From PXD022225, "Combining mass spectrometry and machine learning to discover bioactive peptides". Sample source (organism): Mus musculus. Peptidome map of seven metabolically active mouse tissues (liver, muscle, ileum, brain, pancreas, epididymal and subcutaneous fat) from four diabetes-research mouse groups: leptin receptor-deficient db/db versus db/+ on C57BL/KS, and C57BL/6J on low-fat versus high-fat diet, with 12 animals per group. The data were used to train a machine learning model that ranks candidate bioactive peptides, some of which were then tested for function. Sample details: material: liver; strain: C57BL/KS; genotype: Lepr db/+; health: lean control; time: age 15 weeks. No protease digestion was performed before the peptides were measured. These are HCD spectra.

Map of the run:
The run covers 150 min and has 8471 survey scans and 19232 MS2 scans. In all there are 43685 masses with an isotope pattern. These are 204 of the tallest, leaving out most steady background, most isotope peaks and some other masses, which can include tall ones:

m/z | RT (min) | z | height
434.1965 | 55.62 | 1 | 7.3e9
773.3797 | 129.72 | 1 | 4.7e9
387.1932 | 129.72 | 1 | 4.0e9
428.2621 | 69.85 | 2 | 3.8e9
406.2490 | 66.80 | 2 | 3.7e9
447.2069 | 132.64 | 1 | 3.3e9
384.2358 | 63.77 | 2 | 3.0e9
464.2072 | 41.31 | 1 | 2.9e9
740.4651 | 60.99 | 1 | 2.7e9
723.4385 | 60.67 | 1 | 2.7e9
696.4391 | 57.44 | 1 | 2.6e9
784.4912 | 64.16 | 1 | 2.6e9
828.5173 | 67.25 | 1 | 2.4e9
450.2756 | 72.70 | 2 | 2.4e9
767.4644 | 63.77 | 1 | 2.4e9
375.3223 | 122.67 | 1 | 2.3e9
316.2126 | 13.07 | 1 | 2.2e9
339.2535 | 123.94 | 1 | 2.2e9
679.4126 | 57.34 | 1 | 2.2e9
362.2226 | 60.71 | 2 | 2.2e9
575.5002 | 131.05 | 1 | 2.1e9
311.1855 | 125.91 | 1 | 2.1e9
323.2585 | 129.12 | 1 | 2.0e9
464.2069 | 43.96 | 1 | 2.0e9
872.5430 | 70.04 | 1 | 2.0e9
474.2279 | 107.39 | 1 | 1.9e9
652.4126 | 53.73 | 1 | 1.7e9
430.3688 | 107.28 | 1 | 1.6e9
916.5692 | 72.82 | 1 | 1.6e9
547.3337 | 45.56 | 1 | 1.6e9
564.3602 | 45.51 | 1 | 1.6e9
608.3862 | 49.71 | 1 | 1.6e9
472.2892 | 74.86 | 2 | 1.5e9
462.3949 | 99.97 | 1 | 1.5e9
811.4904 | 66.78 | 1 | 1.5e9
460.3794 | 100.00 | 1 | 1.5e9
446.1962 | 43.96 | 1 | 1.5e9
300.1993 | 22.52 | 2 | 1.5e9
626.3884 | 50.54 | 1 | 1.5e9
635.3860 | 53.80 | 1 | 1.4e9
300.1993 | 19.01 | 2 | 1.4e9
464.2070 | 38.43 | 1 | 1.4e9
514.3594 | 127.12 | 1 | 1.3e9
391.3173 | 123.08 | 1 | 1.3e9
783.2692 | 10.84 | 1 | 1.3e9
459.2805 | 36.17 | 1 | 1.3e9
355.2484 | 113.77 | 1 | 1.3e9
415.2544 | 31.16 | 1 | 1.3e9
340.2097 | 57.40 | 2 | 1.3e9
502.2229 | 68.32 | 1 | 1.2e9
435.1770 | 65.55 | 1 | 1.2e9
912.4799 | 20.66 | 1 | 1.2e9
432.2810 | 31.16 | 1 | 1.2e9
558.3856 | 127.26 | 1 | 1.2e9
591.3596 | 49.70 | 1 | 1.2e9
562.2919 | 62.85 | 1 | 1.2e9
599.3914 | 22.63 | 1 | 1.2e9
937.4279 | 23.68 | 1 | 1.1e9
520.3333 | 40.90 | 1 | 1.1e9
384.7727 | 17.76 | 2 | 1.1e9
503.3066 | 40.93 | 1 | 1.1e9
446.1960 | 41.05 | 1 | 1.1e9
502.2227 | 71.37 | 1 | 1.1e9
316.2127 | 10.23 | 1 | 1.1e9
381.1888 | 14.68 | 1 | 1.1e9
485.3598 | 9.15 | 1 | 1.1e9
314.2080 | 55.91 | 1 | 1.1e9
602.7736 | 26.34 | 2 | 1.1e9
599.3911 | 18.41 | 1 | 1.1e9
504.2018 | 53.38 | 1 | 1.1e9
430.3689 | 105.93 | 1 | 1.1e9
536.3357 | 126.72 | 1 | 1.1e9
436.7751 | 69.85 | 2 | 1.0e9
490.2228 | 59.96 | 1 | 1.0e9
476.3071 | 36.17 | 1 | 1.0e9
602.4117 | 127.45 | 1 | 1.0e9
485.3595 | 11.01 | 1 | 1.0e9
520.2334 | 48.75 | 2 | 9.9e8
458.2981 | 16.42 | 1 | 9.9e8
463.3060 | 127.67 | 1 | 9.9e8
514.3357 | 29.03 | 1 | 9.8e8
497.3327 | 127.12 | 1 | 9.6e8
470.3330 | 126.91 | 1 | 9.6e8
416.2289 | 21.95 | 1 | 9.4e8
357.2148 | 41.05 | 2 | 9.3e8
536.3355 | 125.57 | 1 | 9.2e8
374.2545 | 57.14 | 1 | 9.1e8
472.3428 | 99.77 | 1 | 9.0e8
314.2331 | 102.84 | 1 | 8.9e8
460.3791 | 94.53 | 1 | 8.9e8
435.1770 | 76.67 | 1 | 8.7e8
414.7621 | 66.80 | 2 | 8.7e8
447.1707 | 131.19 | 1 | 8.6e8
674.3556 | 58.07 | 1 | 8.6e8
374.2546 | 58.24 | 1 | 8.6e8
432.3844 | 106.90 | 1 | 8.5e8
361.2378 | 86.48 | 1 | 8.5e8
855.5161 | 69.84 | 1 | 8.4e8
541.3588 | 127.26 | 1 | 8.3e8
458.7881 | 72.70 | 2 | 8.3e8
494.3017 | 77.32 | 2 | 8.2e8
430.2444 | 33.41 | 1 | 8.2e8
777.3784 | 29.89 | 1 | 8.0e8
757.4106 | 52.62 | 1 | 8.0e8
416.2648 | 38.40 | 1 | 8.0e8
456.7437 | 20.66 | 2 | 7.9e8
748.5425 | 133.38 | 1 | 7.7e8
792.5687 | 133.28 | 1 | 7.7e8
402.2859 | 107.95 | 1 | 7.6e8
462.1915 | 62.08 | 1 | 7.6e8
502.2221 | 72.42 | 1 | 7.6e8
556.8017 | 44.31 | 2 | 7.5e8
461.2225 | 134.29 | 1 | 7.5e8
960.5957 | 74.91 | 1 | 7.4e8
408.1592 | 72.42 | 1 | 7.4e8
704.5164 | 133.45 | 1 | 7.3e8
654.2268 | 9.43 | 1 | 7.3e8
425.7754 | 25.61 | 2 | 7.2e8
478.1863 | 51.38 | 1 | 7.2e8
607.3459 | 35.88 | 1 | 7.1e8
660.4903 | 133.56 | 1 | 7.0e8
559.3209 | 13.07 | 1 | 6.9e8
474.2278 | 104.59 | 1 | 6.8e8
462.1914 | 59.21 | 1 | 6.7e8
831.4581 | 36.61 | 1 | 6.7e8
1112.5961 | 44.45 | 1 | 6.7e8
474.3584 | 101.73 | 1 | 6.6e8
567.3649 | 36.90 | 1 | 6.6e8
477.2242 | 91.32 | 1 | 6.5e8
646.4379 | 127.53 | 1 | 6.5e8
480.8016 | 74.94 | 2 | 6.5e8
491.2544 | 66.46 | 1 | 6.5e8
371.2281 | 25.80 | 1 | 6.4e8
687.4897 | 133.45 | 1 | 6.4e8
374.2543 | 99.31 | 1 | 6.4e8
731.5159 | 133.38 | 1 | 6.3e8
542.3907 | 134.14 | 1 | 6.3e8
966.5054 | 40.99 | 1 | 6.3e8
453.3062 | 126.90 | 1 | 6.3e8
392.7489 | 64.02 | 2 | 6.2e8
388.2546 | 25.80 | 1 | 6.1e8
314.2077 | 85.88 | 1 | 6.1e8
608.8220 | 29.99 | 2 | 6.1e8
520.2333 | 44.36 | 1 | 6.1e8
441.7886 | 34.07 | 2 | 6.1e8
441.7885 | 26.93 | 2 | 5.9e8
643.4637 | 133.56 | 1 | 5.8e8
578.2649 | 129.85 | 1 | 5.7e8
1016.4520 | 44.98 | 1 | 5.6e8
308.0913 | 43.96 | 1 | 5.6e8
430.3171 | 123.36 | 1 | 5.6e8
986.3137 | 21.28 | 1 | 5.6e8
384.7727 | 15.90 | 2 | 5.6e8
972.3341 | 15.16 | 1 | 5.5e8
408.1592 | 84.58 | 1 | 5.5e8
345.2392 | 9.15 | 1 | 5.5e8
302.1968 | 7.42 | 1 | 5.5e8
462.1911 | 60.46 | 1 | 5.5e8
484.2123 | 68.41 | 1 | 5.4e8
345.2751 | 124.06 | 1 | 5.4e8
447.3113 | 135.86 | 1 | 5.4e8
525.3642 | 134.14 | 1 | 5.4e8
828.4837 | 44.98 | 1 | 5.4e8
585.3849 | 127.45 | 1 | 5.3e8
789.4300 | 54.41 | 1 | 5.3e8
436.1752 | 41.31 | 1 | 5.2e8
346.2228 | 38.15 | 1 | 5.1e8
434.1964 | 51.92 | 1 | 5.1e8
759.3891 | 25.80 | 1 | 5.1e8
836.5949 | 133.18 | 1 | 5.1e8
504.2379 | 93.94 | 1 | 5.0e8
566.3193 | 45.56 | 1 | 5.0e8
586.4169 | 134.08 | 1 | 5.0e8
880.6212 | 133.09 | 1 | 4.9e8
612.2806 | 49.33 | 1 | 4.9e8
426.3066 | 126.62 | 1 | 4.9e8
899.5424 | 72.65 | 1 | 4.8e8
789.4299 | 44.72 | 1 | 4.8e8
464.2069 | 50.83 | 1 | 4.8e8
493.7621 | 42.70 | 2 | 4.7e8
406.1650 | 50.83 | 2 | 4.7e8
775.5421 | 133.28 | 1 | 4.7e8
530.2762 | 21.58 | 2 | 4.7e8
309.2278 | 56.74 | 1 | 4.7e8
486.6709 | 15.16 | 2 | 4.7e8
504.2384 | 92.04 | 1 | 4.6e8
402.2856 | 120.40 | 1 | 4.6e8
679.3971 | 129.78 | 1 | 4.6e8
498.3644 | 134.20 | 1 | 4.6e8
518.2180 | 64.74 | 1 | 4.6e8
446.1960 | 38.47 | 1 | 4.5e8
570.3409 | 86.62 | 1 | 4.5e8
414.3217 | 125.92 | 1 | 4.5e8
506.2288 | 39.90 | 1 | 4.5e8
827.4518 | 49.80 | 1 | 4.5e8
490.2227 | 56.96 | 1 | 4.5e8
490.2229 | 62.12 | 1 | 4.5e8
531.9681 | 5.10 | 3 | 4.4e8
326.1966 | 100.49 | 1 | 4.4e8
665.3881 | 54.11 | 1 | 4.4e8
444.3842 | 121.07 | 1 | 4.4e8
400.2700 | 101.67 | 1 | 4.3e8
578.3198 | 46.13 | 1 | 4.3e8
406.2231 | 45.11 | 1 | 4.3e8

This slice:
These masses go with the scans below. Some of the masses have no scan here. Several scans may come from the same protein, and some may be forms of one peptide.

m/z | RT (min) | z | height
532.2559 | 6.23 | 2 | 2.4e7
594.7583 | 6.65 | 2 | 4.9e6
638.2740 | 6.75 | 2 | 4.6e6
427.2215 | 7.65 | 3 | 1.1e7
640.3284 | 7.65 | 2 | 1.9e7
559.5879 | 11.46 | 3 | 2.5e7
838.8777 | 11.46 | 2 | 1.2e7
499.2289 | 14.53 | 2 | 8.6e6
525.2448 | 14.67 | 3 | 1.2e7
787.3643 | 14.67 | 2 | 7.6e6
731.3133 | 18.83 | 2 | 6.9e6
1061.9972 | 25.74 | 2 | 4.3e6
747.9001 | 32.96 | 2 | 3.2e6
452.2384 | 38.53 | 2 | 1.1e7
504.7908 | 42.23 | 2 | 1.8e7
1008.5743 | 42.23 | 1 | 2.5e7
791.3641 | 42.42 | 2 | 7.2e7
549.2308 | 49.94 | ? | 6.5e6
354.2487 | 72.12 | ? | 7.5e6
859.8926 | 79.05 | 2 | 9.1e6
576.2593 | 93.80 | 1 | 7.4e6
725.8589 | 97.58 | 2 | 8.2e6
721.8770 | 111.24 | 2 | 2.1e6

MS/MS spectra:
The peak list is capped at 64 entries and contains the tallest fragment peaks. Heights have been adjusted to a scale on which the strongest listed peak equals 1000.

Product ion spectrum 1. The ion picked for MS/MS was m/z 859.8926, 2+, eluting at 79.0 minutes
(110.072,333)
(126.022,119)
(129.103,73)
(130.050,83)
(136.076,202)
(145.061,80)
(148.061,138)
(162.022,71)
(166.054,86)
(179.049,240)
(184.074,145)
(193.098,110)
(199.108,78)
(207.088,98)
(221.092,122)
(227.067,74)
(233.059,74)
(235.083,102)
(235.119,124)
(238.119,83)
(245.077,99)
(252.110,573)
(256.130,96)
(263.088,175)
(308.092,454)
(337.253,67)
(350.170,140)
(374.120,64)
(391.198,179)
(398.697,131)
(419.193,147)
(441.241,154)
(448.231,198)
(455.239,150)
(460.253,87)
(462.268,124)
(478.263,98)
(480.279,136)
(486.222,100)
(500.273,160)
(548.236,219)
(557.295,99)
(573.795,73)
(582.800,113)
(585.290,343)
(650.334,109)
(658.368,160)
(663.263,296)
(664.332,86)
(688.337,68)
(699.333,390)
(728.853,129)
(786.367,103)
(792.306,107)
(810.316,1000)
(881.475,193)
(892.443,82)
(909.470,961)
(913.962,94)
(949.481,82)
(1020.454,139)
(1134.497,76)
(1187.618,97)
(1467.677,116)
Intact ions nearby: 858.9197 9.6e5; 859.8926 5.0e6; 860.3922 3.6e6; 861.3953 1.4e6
Identified fragments: 148.061 y1 +E; 263.088 y2 +D; 810.316 y7; 1020.454 y9 +PL; 1134.497 y10 +N; 1467.677 y13 +PHV; 252.110 b2 +HN; 486.222 b4 +PH; 585.290 b5 +V; 699.333 b6 +N; 398.697 b7^2 +P; 909.470 b8 +L; 455.239 b8^2; 582.800 b11^2 +PTG; 664.332 b12^2 +Y; 728.853 b13^2 +E; 786.367 b14^2 +D; 130.050 y1-H2O; 245.077 y2-H2O; 374.120 y3-H2O; 792.306 y7-H2O; 235.083 b2-NH3; 892.443 b8-NH3; 573.795 b11-H2O^2; 557.295 a5; 881.475 a8; 193.098 int. GY-CO; 199.108 int. PT; 221.092 int. GY; 235.119 int. PH; 238.119 int. PTG-H2O; 256.130 int. PTG; 419.193 int. PTGY; 448.231 int. NPHV; 548.236 int. PTGYE; 658.368 int. PHVNPL; 663.263 int. PTGYED; 110.072 Imm-H; 136.076 Imm-Y
First choice: HNPHVNPLPTGYEDE
Probability correct: 99%
Could also be: none

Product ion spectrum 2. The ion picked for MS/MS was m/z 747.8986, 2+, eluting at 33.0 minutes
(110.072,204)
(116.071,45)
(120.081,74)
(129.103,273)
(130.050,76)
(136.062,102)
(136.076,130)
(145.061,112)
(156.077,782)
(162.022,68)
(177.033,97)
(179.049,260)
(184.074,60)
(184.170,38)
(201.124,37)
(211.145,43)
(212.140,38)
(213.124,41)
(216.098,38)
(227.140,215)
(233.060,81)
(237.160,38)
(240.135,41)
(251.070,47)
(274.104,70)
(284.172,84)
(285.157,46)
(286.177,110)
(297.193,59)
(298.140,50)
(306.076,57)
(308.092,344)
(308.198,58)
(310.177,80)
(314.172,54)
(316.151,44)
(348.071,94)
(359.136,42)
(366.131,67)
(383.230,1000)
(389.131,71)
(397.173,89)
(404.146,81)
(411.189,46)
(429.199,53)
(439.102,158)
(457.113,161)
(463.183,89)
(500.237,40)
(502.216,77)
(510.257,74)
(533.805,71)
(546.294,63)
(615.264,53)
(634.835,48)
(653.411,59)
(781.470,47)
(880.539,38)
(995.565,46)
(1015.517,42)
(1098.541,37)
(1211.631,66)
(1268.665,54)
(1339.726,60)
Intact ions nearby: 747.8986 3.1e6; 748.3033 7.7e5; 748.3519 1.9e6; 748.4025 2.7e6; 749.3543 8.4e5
Identified fragments: 156.077 y1 +H; 284.172 y2 +K; 653.411 y5 +KQI; 781.470 y6 +Q; 880.539 y7 +V; 995.565 y8 +D; 533.805 y9^2 +A; 1268.665 y11 +SD; 634.835 y11^2; 227.140 b2 +[+42.0106]-AL; 314.172 b3 +S; 429.199 b4 +D; 500.237 b5 +A; 615.264 b6 +D; 1098.541 b10; 1211.631 b11 +I; 1339.726 b12 +K; 411.189 b4-H2O; 286.177 a3; 274.104 int. SDA; 298.140 int. LSD-H2O; 316.151 int. LSD; 389.131 int. SDAD; 110.072 Imm-H
First choice: [+42.0106]-ALSDADVQKQIKH
Probability correct: 99%
Could also be: none

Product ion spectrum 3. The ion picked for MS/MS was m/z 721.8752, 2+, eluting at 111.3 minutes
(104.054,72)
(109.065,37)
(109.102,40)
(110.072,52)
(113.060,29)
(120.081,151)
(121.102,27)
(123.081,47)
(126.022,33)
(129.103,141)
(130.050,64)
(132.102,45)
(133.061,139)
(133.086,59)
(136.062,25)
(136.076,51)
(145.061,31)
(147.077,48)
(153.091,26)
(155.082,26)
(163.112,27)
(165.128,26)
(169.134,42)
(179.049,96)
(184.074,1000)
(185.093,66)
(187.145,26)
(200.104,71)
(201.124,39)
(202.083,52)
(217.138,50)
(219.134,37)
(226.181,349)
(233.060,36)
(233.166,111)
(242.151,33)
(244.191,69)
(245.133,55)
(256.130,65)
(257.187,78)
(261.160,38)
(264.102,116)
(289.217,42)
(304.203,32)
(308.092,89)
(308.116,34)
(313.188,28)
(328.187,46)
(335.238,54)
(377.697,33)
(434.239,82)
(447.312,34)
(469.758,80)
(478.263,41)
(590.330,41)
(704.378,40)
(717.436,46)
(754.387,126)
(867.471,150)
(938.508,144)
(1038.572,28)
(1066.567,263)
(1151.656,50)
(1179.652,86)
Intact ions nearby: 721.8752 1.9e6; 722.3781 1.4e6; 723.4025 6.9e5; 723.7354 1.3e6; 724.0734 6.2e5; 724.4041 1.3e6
Identified fragments: 133.061 y1 +N; 264.102 y2 +M; 185.093 b2 +[+42.0106]-AA; 256.130 b3 +A; 754.387 b7; 377.697 b7^2; 867.471 b8 +L; 434.239 b8^2; 938.508 b9 +A; 469.758 b9^2; 1066.567 b10 +Q; 1179.652 b11 +L; 590.330 b11^2; 1038.572 a10; 1151.656 a11; 242.151 int. AAV; 313.188 int. LAQ; 104.054 Imm-M
First choice: [+42.0106]-AAAVRQDLAQLMN
Probability correct: 99%
Could also be: none

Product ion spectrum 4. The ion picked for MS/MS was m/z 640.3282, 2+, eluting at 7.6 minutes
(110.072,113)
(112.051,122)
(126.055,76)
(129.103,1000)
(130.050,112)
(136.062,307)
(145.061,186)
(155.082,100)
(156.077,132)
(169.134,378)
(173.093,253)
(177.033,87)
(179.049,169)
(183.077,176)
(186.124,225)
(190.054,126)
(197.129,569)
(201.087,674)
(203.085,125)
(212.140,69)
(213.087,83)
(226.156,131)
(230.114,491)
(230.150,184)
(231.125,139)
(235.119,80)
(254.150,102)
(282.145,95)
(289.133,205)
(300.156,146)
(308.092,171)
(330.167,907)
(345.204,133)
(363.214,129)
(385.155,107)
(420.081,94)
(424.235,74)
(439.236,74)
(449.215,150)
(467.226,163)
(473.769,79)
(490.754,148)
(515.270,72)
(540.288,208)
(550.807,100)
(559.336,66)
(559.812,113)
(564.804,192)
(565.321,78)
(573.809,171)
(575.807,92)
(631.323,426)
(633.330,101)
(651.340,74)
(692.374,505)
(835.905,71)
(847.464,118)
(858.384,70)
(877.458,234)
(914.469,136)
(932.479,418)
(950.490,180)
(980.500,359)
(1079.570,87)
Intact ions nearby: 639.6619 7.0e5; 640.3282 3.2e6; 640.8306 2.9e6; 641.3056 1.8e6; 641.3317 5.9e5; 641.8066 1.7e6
Identified fragments: 330.167 y3 +PVD; 467.226 y4 +H; 692.374 y6 +PK; 980.500 y9 +CGK; 490.754 y9^2; 1079.570 y10 +V; 540.288 y10^2; 575.807 y11^2 +A; 201.087 b2 +EA; 300.156 b3 +V; 950.490 b9; 573.809 b11^2 +PV; 449.215 y4-H2O; 183.077 b2-H2O; 282.145 b3-H2O; 385.155 b4-H2O; 932.479 b9-H2O; 515.270 b10-H2O^2; 564.804 b11-H2O^2; 173.093 a2; 631.323 prec-H2O^2; 169.134 int. PV-CO; 186.124 int. GK; 197.129 int. PV; 203.085 int. VC; 226.156 int. KP; 235.119 int. HP; 289.133 int. CGK; 363.214 int. PKH; 559.336 int. PKHPV; 110.072 Imm-H
First choice: EAVCGKPKHPVD
Probability correct: 99%
Could also be: none

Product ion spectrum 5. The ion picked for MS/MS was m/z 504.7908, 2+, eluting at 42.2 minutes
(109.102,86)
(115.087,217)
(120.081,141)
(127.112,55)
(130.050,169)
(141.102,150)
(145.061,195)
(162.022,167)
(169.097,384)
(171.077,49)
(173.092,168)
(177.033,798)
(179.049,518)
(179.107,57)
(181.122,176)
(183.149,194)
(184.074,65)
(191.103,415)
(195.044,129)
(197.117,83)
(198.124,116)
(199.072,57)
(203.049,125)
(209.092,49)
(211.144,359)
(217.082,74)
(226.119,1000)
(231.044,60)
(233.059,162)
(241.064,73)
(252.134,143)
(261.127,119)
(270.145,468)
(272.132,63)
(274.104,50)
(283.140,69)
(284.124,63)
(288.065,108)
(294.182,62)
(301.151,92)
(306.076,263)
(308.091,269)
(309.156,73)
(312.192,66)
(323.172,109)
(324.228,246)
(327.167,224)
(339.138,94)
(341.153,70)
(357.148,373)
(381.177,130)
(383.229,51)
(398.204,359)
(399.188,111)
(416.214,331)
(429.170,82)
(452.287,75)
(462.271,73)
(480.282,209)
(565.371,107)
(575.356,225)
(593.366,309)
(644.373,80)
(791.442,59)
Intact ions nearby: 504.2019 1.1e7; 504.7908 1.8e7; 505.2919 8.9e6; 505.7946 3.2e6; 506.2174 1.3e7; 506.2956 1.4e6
Identified fragments: 191.103 y2 +TA; 416.214 y4 +PQ; 169.097 b2 +PA; 270.145 b3 +T; 480.282 b5 +PI; 593.366 b6 +L; 173.092 y2-H2O; 301.151 y3-H2O; 398.204 y4-H2O; 399.188 y4-NH3; 252.134 b3-H2O; 462.271 b5-H2O; 575.356 b6-H2O; 141.102 a2; 452.287 a5; 565.371 a6; 294.182 int. TPI-H2O; 309.156 int. PQT-H2O; 312.192 int. TPI; 324.228 int. PIL; 327.167 int. PQT; 383.229 int. ATPI
First choice: PATPILPQTA
Probability correct: 95%
Could also be: none

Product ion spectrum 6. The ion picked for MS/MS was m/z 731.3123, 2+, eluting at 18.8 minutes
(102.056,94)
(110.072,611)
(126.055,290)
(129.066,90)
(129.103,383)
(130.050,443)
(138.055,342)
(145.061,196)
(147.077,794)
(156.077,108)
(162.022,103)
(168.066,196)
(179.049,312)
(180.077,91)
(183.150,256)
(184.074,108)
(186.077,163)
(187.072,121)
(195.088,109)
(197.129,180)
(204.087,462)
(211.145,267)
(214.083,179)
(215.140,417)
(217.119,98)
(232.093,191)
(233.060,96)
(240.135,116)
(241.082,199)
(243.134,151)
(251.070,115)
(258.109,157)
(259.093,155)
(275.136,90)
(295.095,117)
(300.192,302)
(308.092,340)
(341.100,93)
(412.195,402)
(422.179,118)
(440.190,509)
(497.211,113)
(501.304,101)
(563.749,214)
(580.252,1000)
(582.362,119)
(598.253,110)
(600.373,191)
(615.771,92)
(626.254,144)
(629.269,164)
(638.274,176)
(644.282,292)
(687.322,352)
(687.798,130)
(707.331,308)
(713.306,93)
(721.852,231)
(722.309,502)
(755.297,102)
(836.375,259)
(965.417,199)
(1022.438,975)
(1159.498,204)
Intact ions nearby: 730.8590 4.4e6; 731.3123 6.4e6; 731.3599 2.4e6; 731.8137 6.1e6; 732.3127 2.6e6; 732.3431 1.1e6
Identified fragments: 707.331 y6; 836.375 y7 +E; 965.417 y8 +E; 1022.438 y9 +G; 1159.498 y10 +H; 580.252 y10^2; 615.771 y11^2 +A; 644.282 y12^2 +G; 687.798 y13^2 +S; 232.093 b3 +SSG; 440.190 b5 +AH; 497.211 b6 +G; 626.254 b7 +E; 755.297 b8 +E; 563.749 b12^2; 629.269 b13^2 +M; 214.083 b3-H2O; 422.179 b5-H2O; 147.077 a2; 412.195 a5; 722.309 prec-H2O^2; 129.066 int. GA; 145.061 int. SG; 187.072 int. GE; 195.088 int. HG; 241.082 int. EE-H2O; 259.093 int. EE; 102.056 Imm-E; 110.072 Imm-H
First choice: SSGAHGEEGSARMW
Probability correct: 99%
Could also be: none

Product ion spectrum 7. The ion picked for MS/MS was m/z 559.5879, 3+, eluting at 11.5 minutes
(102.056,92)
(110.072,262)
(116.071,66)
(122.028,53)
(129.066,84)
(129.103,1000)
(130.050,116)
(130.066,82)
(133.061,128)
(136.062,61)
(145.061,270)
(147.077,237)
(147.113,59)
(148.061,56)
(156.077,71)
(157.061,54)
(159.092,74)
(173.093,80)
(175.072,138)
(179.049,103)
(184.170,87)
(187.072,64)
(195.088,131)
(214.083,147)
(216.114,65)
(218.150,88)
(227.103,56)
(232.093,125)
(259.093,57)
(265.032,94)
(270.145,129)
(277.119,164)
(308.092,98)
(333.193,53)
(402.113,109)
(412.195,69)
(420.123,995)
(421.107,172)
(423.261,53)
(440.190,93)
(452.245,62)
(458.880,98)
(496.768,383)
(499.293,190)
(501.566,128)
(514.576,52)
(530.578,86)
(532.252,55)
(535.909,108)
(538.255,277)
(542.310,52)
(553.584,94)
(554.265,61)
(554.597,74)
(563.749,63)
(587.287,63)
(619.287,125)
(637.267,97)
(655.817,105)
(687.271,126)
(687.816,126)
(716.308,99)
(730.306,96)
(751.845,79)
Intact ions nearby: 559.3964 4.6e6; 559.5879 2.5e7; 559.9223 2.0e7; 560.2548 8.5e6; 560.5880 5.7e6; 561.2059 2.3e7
Against scan 6, the neutral mass is about 215.13 Da heavier. Recurring here: scan 6's b3, b5 and b12^2. Shifted by that mass, divided by the ion's charge: scan 6's y10^2 to 687.816 (y12^2 here), y12^2 to 751.845 (y14^2 here).
Identified fragments: 218.150 y2 +KA; 619.287 y11^2; 687.816 y12^2 +H; 751.845 y14^2 +GA; 501.566 y14^3; 530.578 y15^3 +S; 175.072 b2 +SS; 232.093 b3 +G; 440.190 b5 +AH; 563.749 b12^2; 637.267 b13^2 +M[+15.9949]; 730.306 b14^2 +W; 587.287 y11-CH4SO^2; 655.817 y12-CH4SO^2; 157.061 b2-H2O; 214.083 b3-H2O; 147.077 a2; 412.195 a5; 538.255 prec-CH4SO^3; 553.584 prec-H2O^3; 102.056 Imm-E; 110.072 Imm-H; 159.092 Imm-W
First choice: SSGAHGEEGSARM[+15.9949]WKA
Probability correct: 90%
Could also be: none

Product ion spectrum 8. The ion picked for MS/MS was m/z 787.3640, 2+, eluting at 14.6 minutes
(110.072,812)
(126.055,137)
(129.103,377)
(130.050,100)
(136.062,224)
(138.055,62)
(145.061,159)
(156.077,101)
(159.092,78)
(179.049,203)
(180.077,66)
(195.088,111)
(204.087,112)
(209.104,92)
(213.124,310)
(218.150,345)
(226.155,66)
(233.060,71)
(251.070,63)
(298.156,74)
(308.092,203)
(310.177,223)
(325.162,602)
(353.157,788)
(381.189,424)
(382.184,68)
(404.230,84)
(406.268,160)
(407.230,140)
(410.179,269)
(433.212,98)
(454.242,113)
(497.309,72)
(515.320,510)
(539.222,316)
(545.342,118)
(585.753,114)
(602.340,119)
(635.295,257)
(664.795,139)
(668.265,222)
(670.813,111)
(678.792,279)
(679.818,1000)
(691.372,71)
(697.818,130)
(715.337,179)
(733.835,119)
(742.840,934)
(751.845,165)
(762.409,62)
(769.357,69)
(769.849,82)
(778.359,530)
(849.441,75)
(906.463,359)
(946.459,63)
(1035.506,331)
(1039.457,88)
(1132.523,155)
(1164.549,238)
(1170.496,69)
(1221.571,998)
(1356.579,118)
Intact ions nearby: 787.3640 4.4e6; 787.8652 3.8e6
Relative to scan 7, this peptide measures about 103.03 Da lighter. The peaks in common include scan 7's y2. Shifted by that mass, divided by the ion's charge: that scan's b13^2 to 585.753 (b12^2 here), b14^2 to 678.792 (b13^2 here).
Identified fragments: 218.150 y2 +KA; 404.230 y3 +W; 691.372 y5 +RM; 762.409 y6 +A; 849.441 y7 +S; 906.463 y8 +G; 1035.506 y9 +E; 1164.549 y10 +E; 1221.571 y11 +G; 679.818 y12^2 +H; 715.337 y13^2 +A; 145.061 b2 +SG; 353.157 b4 +AH; 410.179 b5 +G; 539.222 b6 +E; 668.265 b7 +E; 1039.457 b11; 1170.496 b12 +M; 585.753 b12^2; 1356.579 b13 +W; 678.792 b13^2; 742.840 b14^2 +K; 670.813 y12-H2O^2; 733.835 b14-H2O^2; 325.162 a4; 382.184 a5; 778.359 prec-H2O^2; 195.088 int. HG; 209.104 int. AH; 110.072 Imm-H; 159.092 Imm-W
First choice: SGAHGEEGSARMWKA
Probability correct: 99%
Could also be: none

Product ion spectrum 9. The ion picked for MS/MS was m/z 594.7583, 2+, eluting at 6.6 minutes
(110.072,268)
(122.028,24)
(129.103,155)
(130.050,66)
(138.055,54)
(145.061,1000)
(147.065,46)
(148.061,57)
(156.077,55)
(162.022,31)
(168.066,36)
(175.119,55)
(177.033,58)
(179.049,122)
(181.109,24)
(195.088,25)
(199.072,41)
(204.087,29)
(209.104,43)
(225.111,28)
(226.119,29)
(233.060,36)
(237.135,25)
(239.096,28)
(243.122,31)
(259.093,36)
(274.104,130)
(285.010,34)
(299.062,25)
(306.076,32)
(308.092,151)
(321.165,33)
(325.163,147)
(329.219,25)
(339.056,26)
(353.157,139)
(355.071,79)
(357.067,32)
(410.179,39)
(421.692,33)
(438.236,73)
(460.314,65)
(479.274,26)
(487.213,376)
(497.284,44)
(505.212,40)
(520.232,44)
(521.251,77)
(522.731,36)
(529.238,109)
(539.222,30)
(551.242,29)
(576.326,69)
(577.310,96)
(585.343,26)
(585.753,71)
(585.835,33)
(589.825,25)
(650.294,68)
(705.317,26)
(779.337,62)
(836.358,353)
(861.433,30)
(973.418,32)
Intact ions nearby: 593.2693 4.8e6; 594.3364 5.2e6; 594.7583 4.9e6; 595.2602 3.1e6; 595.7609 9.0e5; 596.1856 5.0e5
Relative to scan 8, this peptide measures about 385.21 Da lighter. Shared peaks include that scan's b2, b4, b5 and b6. Shifted by that mass, divided by the ion's charge: scan 8's y8 to 521.251 (y5 here), y9 to 650.294 (y6 here), y10 to 779.337 (y7 here), y11 to 836.358 (y8 here), y12^2 to 487.213 (y9^2 here).
Identified fragments: 521.251 y5; 650.294 y6 +E; 779.337 y7 +E; 836.358 y8 +G; 973.418 y9 +H; 487.213 y9^2; 522.731 y10^2 +A; 551.242 y11^2 +G; 145.061 b2 +SG; 353.157 b4 +AH; 410.179 b5 +G; 539.222 b6 +E; 520.232 b11^2; 325.163 a4; 585.753 prec-H2O^2; 181.109 int. AH-CO; 195.088 int. HG; 209.104 int. AH; 259.093 int. EE; 274.104 int. EGS; 110.072 Imm-H
First choice: SGAHGEEGSARM
Probability correct: 99%
Could also be: none

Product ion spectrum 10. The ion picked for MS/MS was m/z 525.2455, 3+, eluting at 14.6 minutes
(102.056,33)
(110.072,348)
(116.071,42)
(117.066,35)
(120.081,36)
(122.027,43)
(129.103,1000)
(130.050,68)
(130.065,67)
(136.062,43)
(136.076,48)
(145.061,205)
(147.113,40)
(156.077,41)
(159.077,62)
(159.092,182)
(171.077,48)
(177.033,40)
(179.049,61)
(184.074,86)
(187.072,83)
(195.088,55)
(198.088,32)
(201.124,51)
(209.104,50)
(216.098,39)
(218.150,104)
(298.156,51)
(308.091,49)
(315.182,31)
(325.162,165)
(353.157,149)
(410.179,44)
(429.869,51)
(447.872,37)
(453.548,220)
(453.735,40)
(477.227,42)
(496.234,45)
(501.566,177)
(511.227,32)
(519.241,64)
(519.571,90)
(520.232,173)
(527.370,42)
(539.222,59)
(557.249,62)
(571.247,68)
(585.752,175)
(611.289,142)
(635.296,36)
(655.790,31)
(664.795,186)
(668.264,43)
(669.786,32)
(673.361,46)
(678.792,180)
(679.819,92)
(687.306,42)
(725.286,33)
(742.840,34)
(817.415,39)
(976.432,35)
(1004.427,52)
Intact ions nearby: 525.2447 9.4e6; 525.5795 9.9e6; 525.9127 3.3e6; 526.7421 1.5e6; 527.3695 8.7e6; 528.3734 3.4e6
The same neutral mass as scan 8, in a different charge state and at about the same time. Shared peaks include that scan's b5, b6, b7, b12^2, b13^2, b14^2, y2 and y12^2.
Identified fragments: 218.150 y2 +KA; 453.735 y8^2; 611.289 y11^2 +GEE; 679.819 y12^2 +H; 453.548 y12^3; 477.227 y13^3 +A; 496.234 y14^3 +G; 145.061 b2 +SG; 216.098 b3 +A; 353.157 b4 +H; 410.179 b5 +G; 539.222 b6 +E; 668.264 b7 +E; 725.286 b8 +G; 520.232 b11^2 +SAR; 585.752 b12^2 +M; 678.792 b13^2 +W; 742.840 b14^2 +K; 201.124 y2-NH3; 198.088 b3-H2O; 511.227 b11-H2O^2; 669.786 b13-H2O^2; 117.066 a2; 325.162 a4; 519.241 prec-H2O^3; 519.571 prec-NH3^3; 159.077 int. SA; 187.072 int. GE; 195.088 int. HG; 209.104 int. AH; 315.182 int. WK; 102.056 Imm-E; 110.072 Imm-H; 159.092 Imm-W
First choice: SGAHGEEGSARMWKA
Probability correct: 99%
Could also be: none

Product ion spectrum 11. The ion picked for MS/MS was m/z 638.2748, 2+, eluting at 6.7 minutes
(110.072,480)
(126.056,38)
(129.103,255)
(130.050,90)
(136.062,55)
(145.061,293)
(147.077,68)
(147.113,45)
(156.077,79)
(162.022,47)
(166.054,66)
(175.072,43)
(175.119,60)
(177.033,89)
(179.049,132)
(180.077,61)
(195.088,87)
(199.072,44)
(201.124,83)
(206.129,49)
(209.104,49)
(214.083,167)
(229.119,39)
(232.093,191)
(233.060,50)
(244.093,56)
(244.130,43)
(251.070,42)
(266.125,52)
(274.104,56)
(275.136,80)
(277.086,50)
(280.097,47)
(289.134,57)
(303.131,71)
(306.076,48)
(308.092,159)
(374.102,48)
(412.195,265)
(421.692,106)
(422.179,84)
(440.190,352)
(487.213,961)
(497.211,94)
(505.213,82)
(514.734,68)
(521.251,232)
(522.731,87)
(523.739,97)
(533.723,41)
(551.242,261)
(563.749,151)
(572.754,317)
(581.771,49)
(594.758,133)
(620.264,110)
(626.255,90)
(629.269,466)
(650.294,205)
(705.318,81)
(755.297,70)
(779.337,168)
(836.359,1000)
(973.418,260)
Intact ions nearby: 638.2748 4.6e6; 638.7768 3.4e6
Compared with scan 9, this peptide measures about 87.03 Da heavier. Recurring here: that scan's y5, y6, y7, y8, y9, y9^2, y10^2 and y11^2. Shifted by that mass, divided by the ion's charge: scan 9's b2 to 232.093 (b3 here), b4 to 440.190 (b5 here), b5 to 497.211 (b6 here), b6 to 626.255 (b7 here), b11^2 to 563.749 (b12^2 here).
Identified fragments: 521.251 y5; 650.294 y6 +E; 779.337 y7 +E; 836.359 y8 +G; 973.418 y9 +H; 487.213 y9^2; 522.731 y10^2 +A; 551.242 y11^2 +G; 594.758 y12^2 +S; 175.072 b2 +SS; 232.093 b3 +G; 303.131 b4 +A; 440.190 b5 +H; 497.211 b6 +G; 626.255 b7 +E; 755.297 b8 +E; 563.749 b12^2; 289.134 y2-NH3; 214.083 b3-H2O; 422.179 b5-H2O; 147.077 a2; 275.136 a4; 412.195 a5; 629.269 prec-H2O^2; 145.061 int. SG; 195.088 int. HG; 209.104 int. AH; 266.125 int. GAH; 274.104 int. EGS; 110.072 Imm-H
First choice: SSGAHGEEGSARM
Probability correct: 99%
Could also be: none

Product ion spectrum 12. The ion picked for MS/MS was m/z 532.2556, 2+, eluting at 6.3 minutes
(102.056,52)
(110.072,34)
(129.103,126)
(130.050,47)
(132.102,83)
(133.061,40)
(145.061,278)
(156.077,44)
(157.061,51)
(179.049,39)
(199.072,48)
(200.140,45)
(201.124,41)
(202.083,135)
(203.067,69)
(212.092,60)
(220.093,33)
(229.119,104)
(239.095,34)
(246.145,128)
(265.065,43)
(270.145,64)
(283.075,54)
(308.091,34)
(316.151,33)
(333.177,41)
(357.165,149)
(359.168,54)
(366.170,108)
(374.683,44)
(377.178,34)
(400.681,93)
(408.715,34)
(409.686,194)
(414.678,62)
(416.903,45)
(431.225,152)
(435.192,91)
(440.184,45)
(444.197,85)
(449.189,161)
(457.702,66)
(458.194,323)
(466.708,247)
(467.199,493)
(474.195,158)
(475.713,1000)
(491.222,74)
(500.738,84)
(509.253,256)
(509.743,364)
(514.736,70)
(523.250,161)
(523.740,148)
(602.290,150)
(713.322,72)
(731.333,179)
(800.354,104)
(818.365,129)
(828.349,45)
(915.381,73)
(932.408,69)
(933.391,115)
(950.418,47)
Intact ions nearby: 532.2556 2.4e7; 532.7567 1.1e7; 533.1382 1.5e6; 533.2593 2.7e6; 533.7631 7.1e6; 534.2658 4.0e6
Identified fragments: 132.102 y1 +I; 246.145 y2 +N; 333.177 y3 +S; 431.225 y7^2; 203.067 b2 +SD; 359.168 b3 +R; 474.195 b4 +D; 602.290 b5 +K; 731.333 b6 +E; 366.170 b6^2; 818.365 b7 +S; 409.686 b7^2; 932.408 b8 +N; 466.708 b8^2; 229.119 y2-NH3; 316.151 y3-NH3; 713.322 b6-H2O; 357.165 b6-H2O^2; 800.354 b7-H2O; 400.681 b7-H2O^2; 915.381 b8-NH3; 457.702 b8-H2O^2; 458.194 b8-NH3^2; 523.250 prec-H2O^2; 523.740 prec-NH3^2; 202.083 int. SN; 102.056 Imm-E
First choice: SDRDKESNI
Probability correct: 99%
Could also be: none

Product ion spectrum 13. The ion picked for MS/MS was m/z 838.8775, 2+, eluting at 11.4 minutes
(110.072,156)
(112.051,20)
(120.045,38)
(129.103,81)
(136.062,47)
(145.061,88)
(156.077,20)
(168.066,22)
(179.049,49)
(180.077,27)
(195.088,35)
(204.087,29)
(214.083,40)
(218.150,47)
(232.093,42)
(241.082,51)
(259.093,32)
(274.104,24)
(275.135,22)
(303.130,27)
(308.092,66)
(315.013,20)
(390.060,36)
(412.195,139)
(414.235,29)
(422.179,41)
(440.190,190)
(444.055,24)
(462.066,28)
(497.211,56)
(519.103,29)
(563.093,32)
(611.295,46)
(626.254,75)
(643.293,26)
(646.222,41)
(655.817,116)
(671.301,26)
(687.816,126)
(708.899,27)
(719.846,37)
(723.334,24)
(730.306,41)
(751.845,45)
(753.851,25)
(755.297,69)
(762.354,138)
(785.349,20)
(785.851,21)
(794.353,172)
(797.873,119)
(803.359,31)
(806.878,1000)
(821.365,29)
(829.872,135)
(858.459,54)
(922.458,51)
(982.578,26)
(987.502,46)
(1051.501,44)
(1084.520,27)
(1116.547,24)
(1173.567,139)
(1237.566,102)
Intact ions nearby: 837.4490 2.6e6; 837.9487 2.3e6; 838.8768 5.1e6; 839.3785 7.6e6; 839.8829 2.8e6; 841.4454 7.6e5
The same neutral mass as scan 7, in a different charge state and at about the same time. The peaks in common include scan 7's b3, b5, b14^2, y2, y12^2 and y14^2.
Identified fragments: 218.150 y2 +KA; 922.458 y8; 1051.501 y9 +E; 1237.566 y11 +GE; 687.816 y12^2 +H; 723.334 y13^2 +A; 751.845 y14^2 +G; 232.093 b3 +SSG; 303.130 b4 +A; 440.190 b5 +H; 497.211 b6 +G; 626.254 b7 +E; 755.297 b8 +E; 730.306 b14^2; 794.353 b15^2 +K; 858.459 y8-CH4SO; 987.502 y9-CH4SO; 1116.547 y10-CH4SO; 1173.567 y11-CH4SO; 655.817 y12-CH4SO^2; 719.846 y14-CH4SO^2; 214.083 b3-H2O; 422.179 b5-H2O; 785.349 b15-H2O^2; 275.135 a4; 412.195 a5; 806.878 prec-CH4SO^2; 829.872 prec-H2O^2; 274.104 int. EGS; 110.072 Imm-H; 785.851 b15-H2O^2 isotope
First choice: SSGAHGEEGSARM[+15.9949]WKA
Probability correct: 98%
Could also be: none

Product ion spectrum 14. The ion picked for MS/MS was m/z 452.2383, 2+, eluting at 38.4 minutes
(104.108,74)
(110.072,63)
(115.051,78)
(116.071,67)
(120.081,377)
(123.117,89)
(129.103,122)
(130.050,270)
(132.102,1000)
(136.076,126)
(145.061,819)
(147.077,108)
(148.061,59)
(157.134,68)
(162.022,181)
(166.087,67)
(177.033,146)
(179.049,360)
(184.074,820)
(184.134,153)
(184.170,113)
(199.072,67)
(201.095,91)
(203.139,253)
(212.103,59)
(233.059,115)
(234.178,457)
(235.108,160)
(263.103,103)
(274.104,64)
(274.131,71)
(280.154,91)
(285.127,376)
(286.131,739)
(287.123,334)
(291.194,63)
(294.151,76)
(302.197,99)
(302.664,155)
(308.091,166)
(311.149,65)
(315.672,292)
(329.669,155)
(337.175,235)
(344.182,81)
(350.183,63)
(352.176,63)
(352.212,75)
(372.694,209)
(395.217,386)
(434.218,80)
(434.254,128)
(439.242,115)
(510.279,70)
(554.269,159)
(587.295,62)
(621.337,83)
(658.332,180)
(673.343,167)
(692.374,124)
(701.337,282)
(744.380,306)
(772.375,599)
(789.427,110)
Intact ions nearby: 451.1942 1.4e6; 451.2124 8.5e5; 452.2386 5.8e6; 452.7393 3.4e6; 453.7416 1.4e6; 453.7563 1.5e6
Identified fragments: 132.102 y1 +L; 203.139 y2 +A; 621.337 y5 +RDF; 692.374 y6 +A; 789.427 y7 +P; 395.217 y7^2; 115.051 b2 +GG; 212.103 b3 +P; 439.242 b5 +AR; 554.269 b6 +D; 701.337 b7 +F; 772.375 b8 +A; 673.343 a7; 744.380 a8; 587.295 int. PARDF; 658.332 int. PARDFA; 120.081 Imm-F
First choice: GGPARDFAL
Probability correct: 99%
Could also be: none

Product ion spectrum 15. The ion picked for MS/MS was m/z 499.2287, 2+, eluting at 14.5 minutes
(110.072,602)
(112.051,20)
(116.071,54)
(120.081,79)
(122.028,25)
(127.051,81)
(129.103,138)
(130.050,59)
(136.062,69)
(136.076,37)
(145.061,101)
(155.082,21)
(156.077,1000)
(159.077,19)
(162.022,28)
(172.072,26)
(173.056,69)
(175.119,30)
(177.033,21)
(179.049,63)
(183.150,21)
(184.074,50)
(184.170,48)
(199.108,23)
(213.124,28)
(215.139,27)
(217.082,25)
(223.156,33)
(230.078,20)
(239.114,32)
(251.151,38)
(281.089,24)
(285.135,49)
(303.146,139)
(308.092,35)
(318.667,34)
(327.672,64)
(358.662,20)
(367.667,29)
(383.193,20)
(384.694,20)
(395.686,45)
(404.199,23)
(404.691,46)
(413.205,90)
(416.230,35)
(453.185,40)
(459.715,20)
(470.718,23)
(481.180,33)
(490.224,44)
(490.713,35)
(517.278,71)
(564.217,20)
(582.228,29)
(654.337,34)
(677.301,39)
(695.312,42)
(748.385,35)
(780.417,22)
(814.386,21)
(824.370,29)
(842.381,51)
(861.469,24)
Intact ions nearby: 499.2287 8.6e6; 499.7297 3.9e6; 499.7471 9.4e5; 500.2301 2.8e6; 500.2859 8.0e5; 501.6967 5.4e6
Identified fragments: 156.077 y1 +H; 303.146 y2 +F; 416.230 y3 +L; 517.278 y4 +T; 654.337 y5 +H; 327.672 y5^2; 384.694 y6^2 +N; 413.205 y7^2 +G; 470.718 y8^2 +D; 173.056 b2 +GD; 230.078 b3 +G; 481.180 b5 +NH; 582.228 b6 +T; 695.312 b7 +L; 842.381 b8 +F; 285.135 y2-H2O; 318.667 y5-H2O^2; 404.199 y7-H2O^2; 404.691 y7-NH3^2; 564.217 b6-H2O; 677.301 b7-H2O; 824.370 b8-H2O; 145.061 a2; 453.185 a5; 814.386 a8; 490.224 prec-H2O^2; 490.713 prec-NH3^2; 172.072 int. GN; 215.139 int. TL; 239.114 int. HT; 110.072 Imm-H; 120.081 Imm-F
First choice: GDGNHTLFH
Probability correct: 99%
Could also be: none

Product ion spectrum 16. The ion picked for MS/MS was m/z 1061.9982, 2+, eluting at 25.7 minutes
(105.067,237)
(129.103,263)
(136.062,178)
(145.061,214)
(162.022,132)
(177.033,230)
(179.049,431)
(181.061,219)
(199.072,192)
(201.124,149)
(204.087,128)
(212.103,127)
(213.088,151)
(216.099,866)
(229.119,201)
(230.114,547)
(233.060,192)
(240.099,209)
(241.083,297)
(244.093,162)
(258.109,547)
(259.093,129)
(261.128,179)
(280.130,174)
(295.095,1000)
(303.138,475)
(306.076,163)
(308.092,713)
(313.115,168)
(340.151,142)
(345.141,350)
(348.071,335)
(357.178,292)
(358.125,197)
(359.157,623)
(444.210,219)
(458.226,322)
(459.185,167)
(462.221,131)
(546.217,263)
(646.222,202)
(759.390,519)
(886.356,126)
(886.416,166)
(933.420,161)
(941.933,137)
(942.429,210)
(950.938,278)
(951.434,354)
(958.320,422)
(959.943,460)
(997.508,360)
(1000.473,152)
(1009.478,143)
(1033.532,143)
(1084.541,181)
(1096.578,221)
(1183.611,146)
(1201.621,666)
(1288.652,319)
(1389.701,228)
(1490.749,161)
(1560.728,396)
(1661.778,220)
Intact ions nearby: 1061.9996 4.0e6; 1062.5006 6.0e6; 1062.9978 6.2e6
Identified fragments: 462.221 y4; 1033.532 y9; 1201.621 y11 +PA; 1288.652 y12 +S; 1389.701 y13 +T; 1490.749 y14 +T; 216.099 b2 +SQ; 345.141 b3 +E; 459.185 b4 +N; 546.217 b5 +S; 1560.728 b15; 1661.778 b16 +T; 959.943 b18^2 +QE; 1009.478 b19^2 +V; 444.210 y4-H2O; 1183.611 y11-H2O; 199.072 b2-NH3; 886.416 b17-H2O^2; 950.938 b18-H2O^2; 951.434 b18-NH3^2; 1000.473 b19-H2O^2; 357.178 int. QEV; 359.157 int. TQE; 458.226 int. TQEV
First choice: SQENSSTTSPARNSLTQEVS
Probability correct: 99%
Could also be: none

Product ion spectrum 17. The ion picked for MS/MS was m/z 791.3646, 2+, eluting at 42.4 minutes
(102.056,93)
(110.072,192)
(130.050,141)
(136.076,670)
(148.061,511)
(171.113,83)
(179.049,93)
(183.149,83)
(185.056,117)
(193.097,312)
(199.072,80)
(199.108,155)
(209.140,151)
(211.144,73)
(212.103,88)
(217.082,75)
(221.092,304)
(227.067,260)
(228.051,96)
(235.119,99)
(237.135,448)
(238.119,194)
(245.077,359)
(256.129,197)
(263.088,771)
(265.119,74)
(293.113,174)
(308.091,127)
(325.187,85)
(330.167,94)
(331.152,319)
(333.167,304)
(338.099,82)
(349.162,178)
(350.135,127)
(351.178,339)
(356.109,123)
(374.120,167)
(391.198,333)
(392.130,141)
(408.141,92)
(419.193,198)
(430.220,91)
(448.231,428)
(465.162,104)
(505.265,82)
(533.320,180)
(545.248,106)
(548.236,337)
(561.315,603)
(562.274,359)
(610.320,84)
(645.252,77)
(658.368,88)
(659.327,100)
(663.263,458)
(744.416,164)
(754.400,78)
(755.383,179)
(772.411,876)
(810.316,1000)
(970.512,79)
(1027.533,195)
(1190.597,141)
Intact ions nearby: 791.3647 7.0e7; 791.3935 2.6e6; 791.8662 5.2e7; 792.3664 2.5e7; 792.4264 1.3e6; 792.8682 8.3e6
Against scan 1, this peptide measures about 137.06 Da lighter. Recurring here: that scan's y1, y2 and y7. Shifted by that mass: that scan's b4 to 349.162 (b3 here), b5 to 448.231 (b4 here), b6 to 562.274 (b5 here), b8 to 772.411 (b7 here).
Identified fragments: 148.061 y1 +E; 263.088 y2 +D; 392.130 y3 +E; 810.316 y7; 212.103 b2 +NP; 349.162 b3 +H; 448.231 b4 +V; 562.274 b5 +N; 659.327 b6 +P; 772.411 b7 +L; 970.512 b9 +PT; 1027.533 b10 +G; 1190.597 b11 +Y; 130.050 y1-H2O; 245.077 y2-H2O; 374.120 y3-H2O; 331.152 b3-H2O; 430.220 b4-H2O; 545.248 b5-NH3; 754.400 b7-H2O; 755.383 b7-NH3; 505.265 b10-H2O^2; 744.416 a7; 171.113 int. PT-CO; 183.149 int. PL-CO; 193.097 int. GY-CO; 199.108 int. PT; 209.140 int. HV-CO; 211.144 int. PL; 221.092 int. GY; 235.119 int. PH; 237.135 int. HV; 238.119 int. PTG-H2O; 256.129 int. PTG; 265.119 int. YE-CO; 293.113 int. YE; 325.187 int. NPL; 350.135 int. GYE; 351.178 int. HVN; 408.141 int. YED; 419.193 int. PTGY; 465.162 int. GYED; 548.236 int. PTGYE; 658.368 int. PHVNPL; 663.263 int. PTGYED; 102.056 Imm-E; 110.072 Imm-H; 136.076 Imm-Y
First choice: NPHVNPLPTGYEDE
Probability correct: 99%
Could also be: none

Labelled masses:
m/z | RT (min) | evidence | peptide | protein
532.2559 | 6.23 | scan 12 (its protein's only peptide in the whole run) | SDRDKESNI | Slc16a7 (rests on one peptide)
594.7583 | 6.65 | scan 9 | SGAHGEEGSARM | Cox6a1
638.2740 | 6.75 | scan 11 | SSGAHGEEGSARM | Cox6a1
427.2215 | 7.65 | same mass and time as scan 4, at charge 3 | EAVCGKPKHPVD | Hp
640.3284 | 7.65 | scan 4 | EAVCGKPKHPVD | Hp
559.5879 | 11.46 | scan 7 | SSGAHGEEGSARM[+15.9949]WKA | Cox6a1
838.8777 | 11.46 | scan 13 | SSGAHGEEGSARM[+15.9949]WKA | Cox6a1
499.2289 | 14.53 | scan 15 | GDGNHTLFH | Cox6a1 (or a close relative)
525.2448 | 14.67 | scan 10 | SGAHGEEGSARMWKA | Cox6a1
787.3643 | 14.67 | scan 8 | SGAHGEEGSARMWKA | Cox6a1
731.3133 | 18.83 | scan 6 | SSGAHGEEGSARMW | Cox6a1
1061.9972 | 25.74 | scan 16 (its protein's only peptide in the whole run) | SQENSSTTSPARNSLTQEVS | Cr1l (rests on one peptide)
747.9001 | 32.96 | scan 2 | [+42.0106]-ALSDADVQKQIKH | Atp6v1e1
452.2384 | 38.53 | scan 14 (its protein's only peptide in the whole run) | GGPARDFAL | Dhx16 (rests on one peptide)
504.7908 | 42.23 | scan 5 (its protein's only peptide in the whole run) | PATPILPQTA | Nfic (rests on one peptide)
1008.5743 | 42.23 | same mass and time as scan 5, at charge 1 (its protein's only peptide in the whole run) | PATPILPQTA | Nfic (rests on one peptide)
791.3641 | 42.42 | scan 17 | NPHVNPLPTGYEDE | Cox6a1
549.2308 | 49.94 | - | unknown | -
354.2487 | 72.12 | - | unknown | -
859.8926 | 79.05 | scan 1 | HNPHVNPLPTGYEDE | Cox6a1
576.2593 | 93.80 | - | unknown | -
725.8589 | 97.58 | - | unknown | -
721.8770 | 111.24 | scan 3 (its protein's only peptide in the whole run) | [+42.0106]-AAAVRQDLAQLMN | Cops4 (rests on one peptide)

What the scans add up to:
- Scans 1, 6, 7, 8, 9, 10, 11, 13, 15 and 17: 8 peptides of Cytochrome c oxidase subunit 6A1, mitochondrial (Cox6a1, P43024). These scans cover residues 27-42 and 89-111 of its 111 residues. 1 of the peptides could also come from a close relative.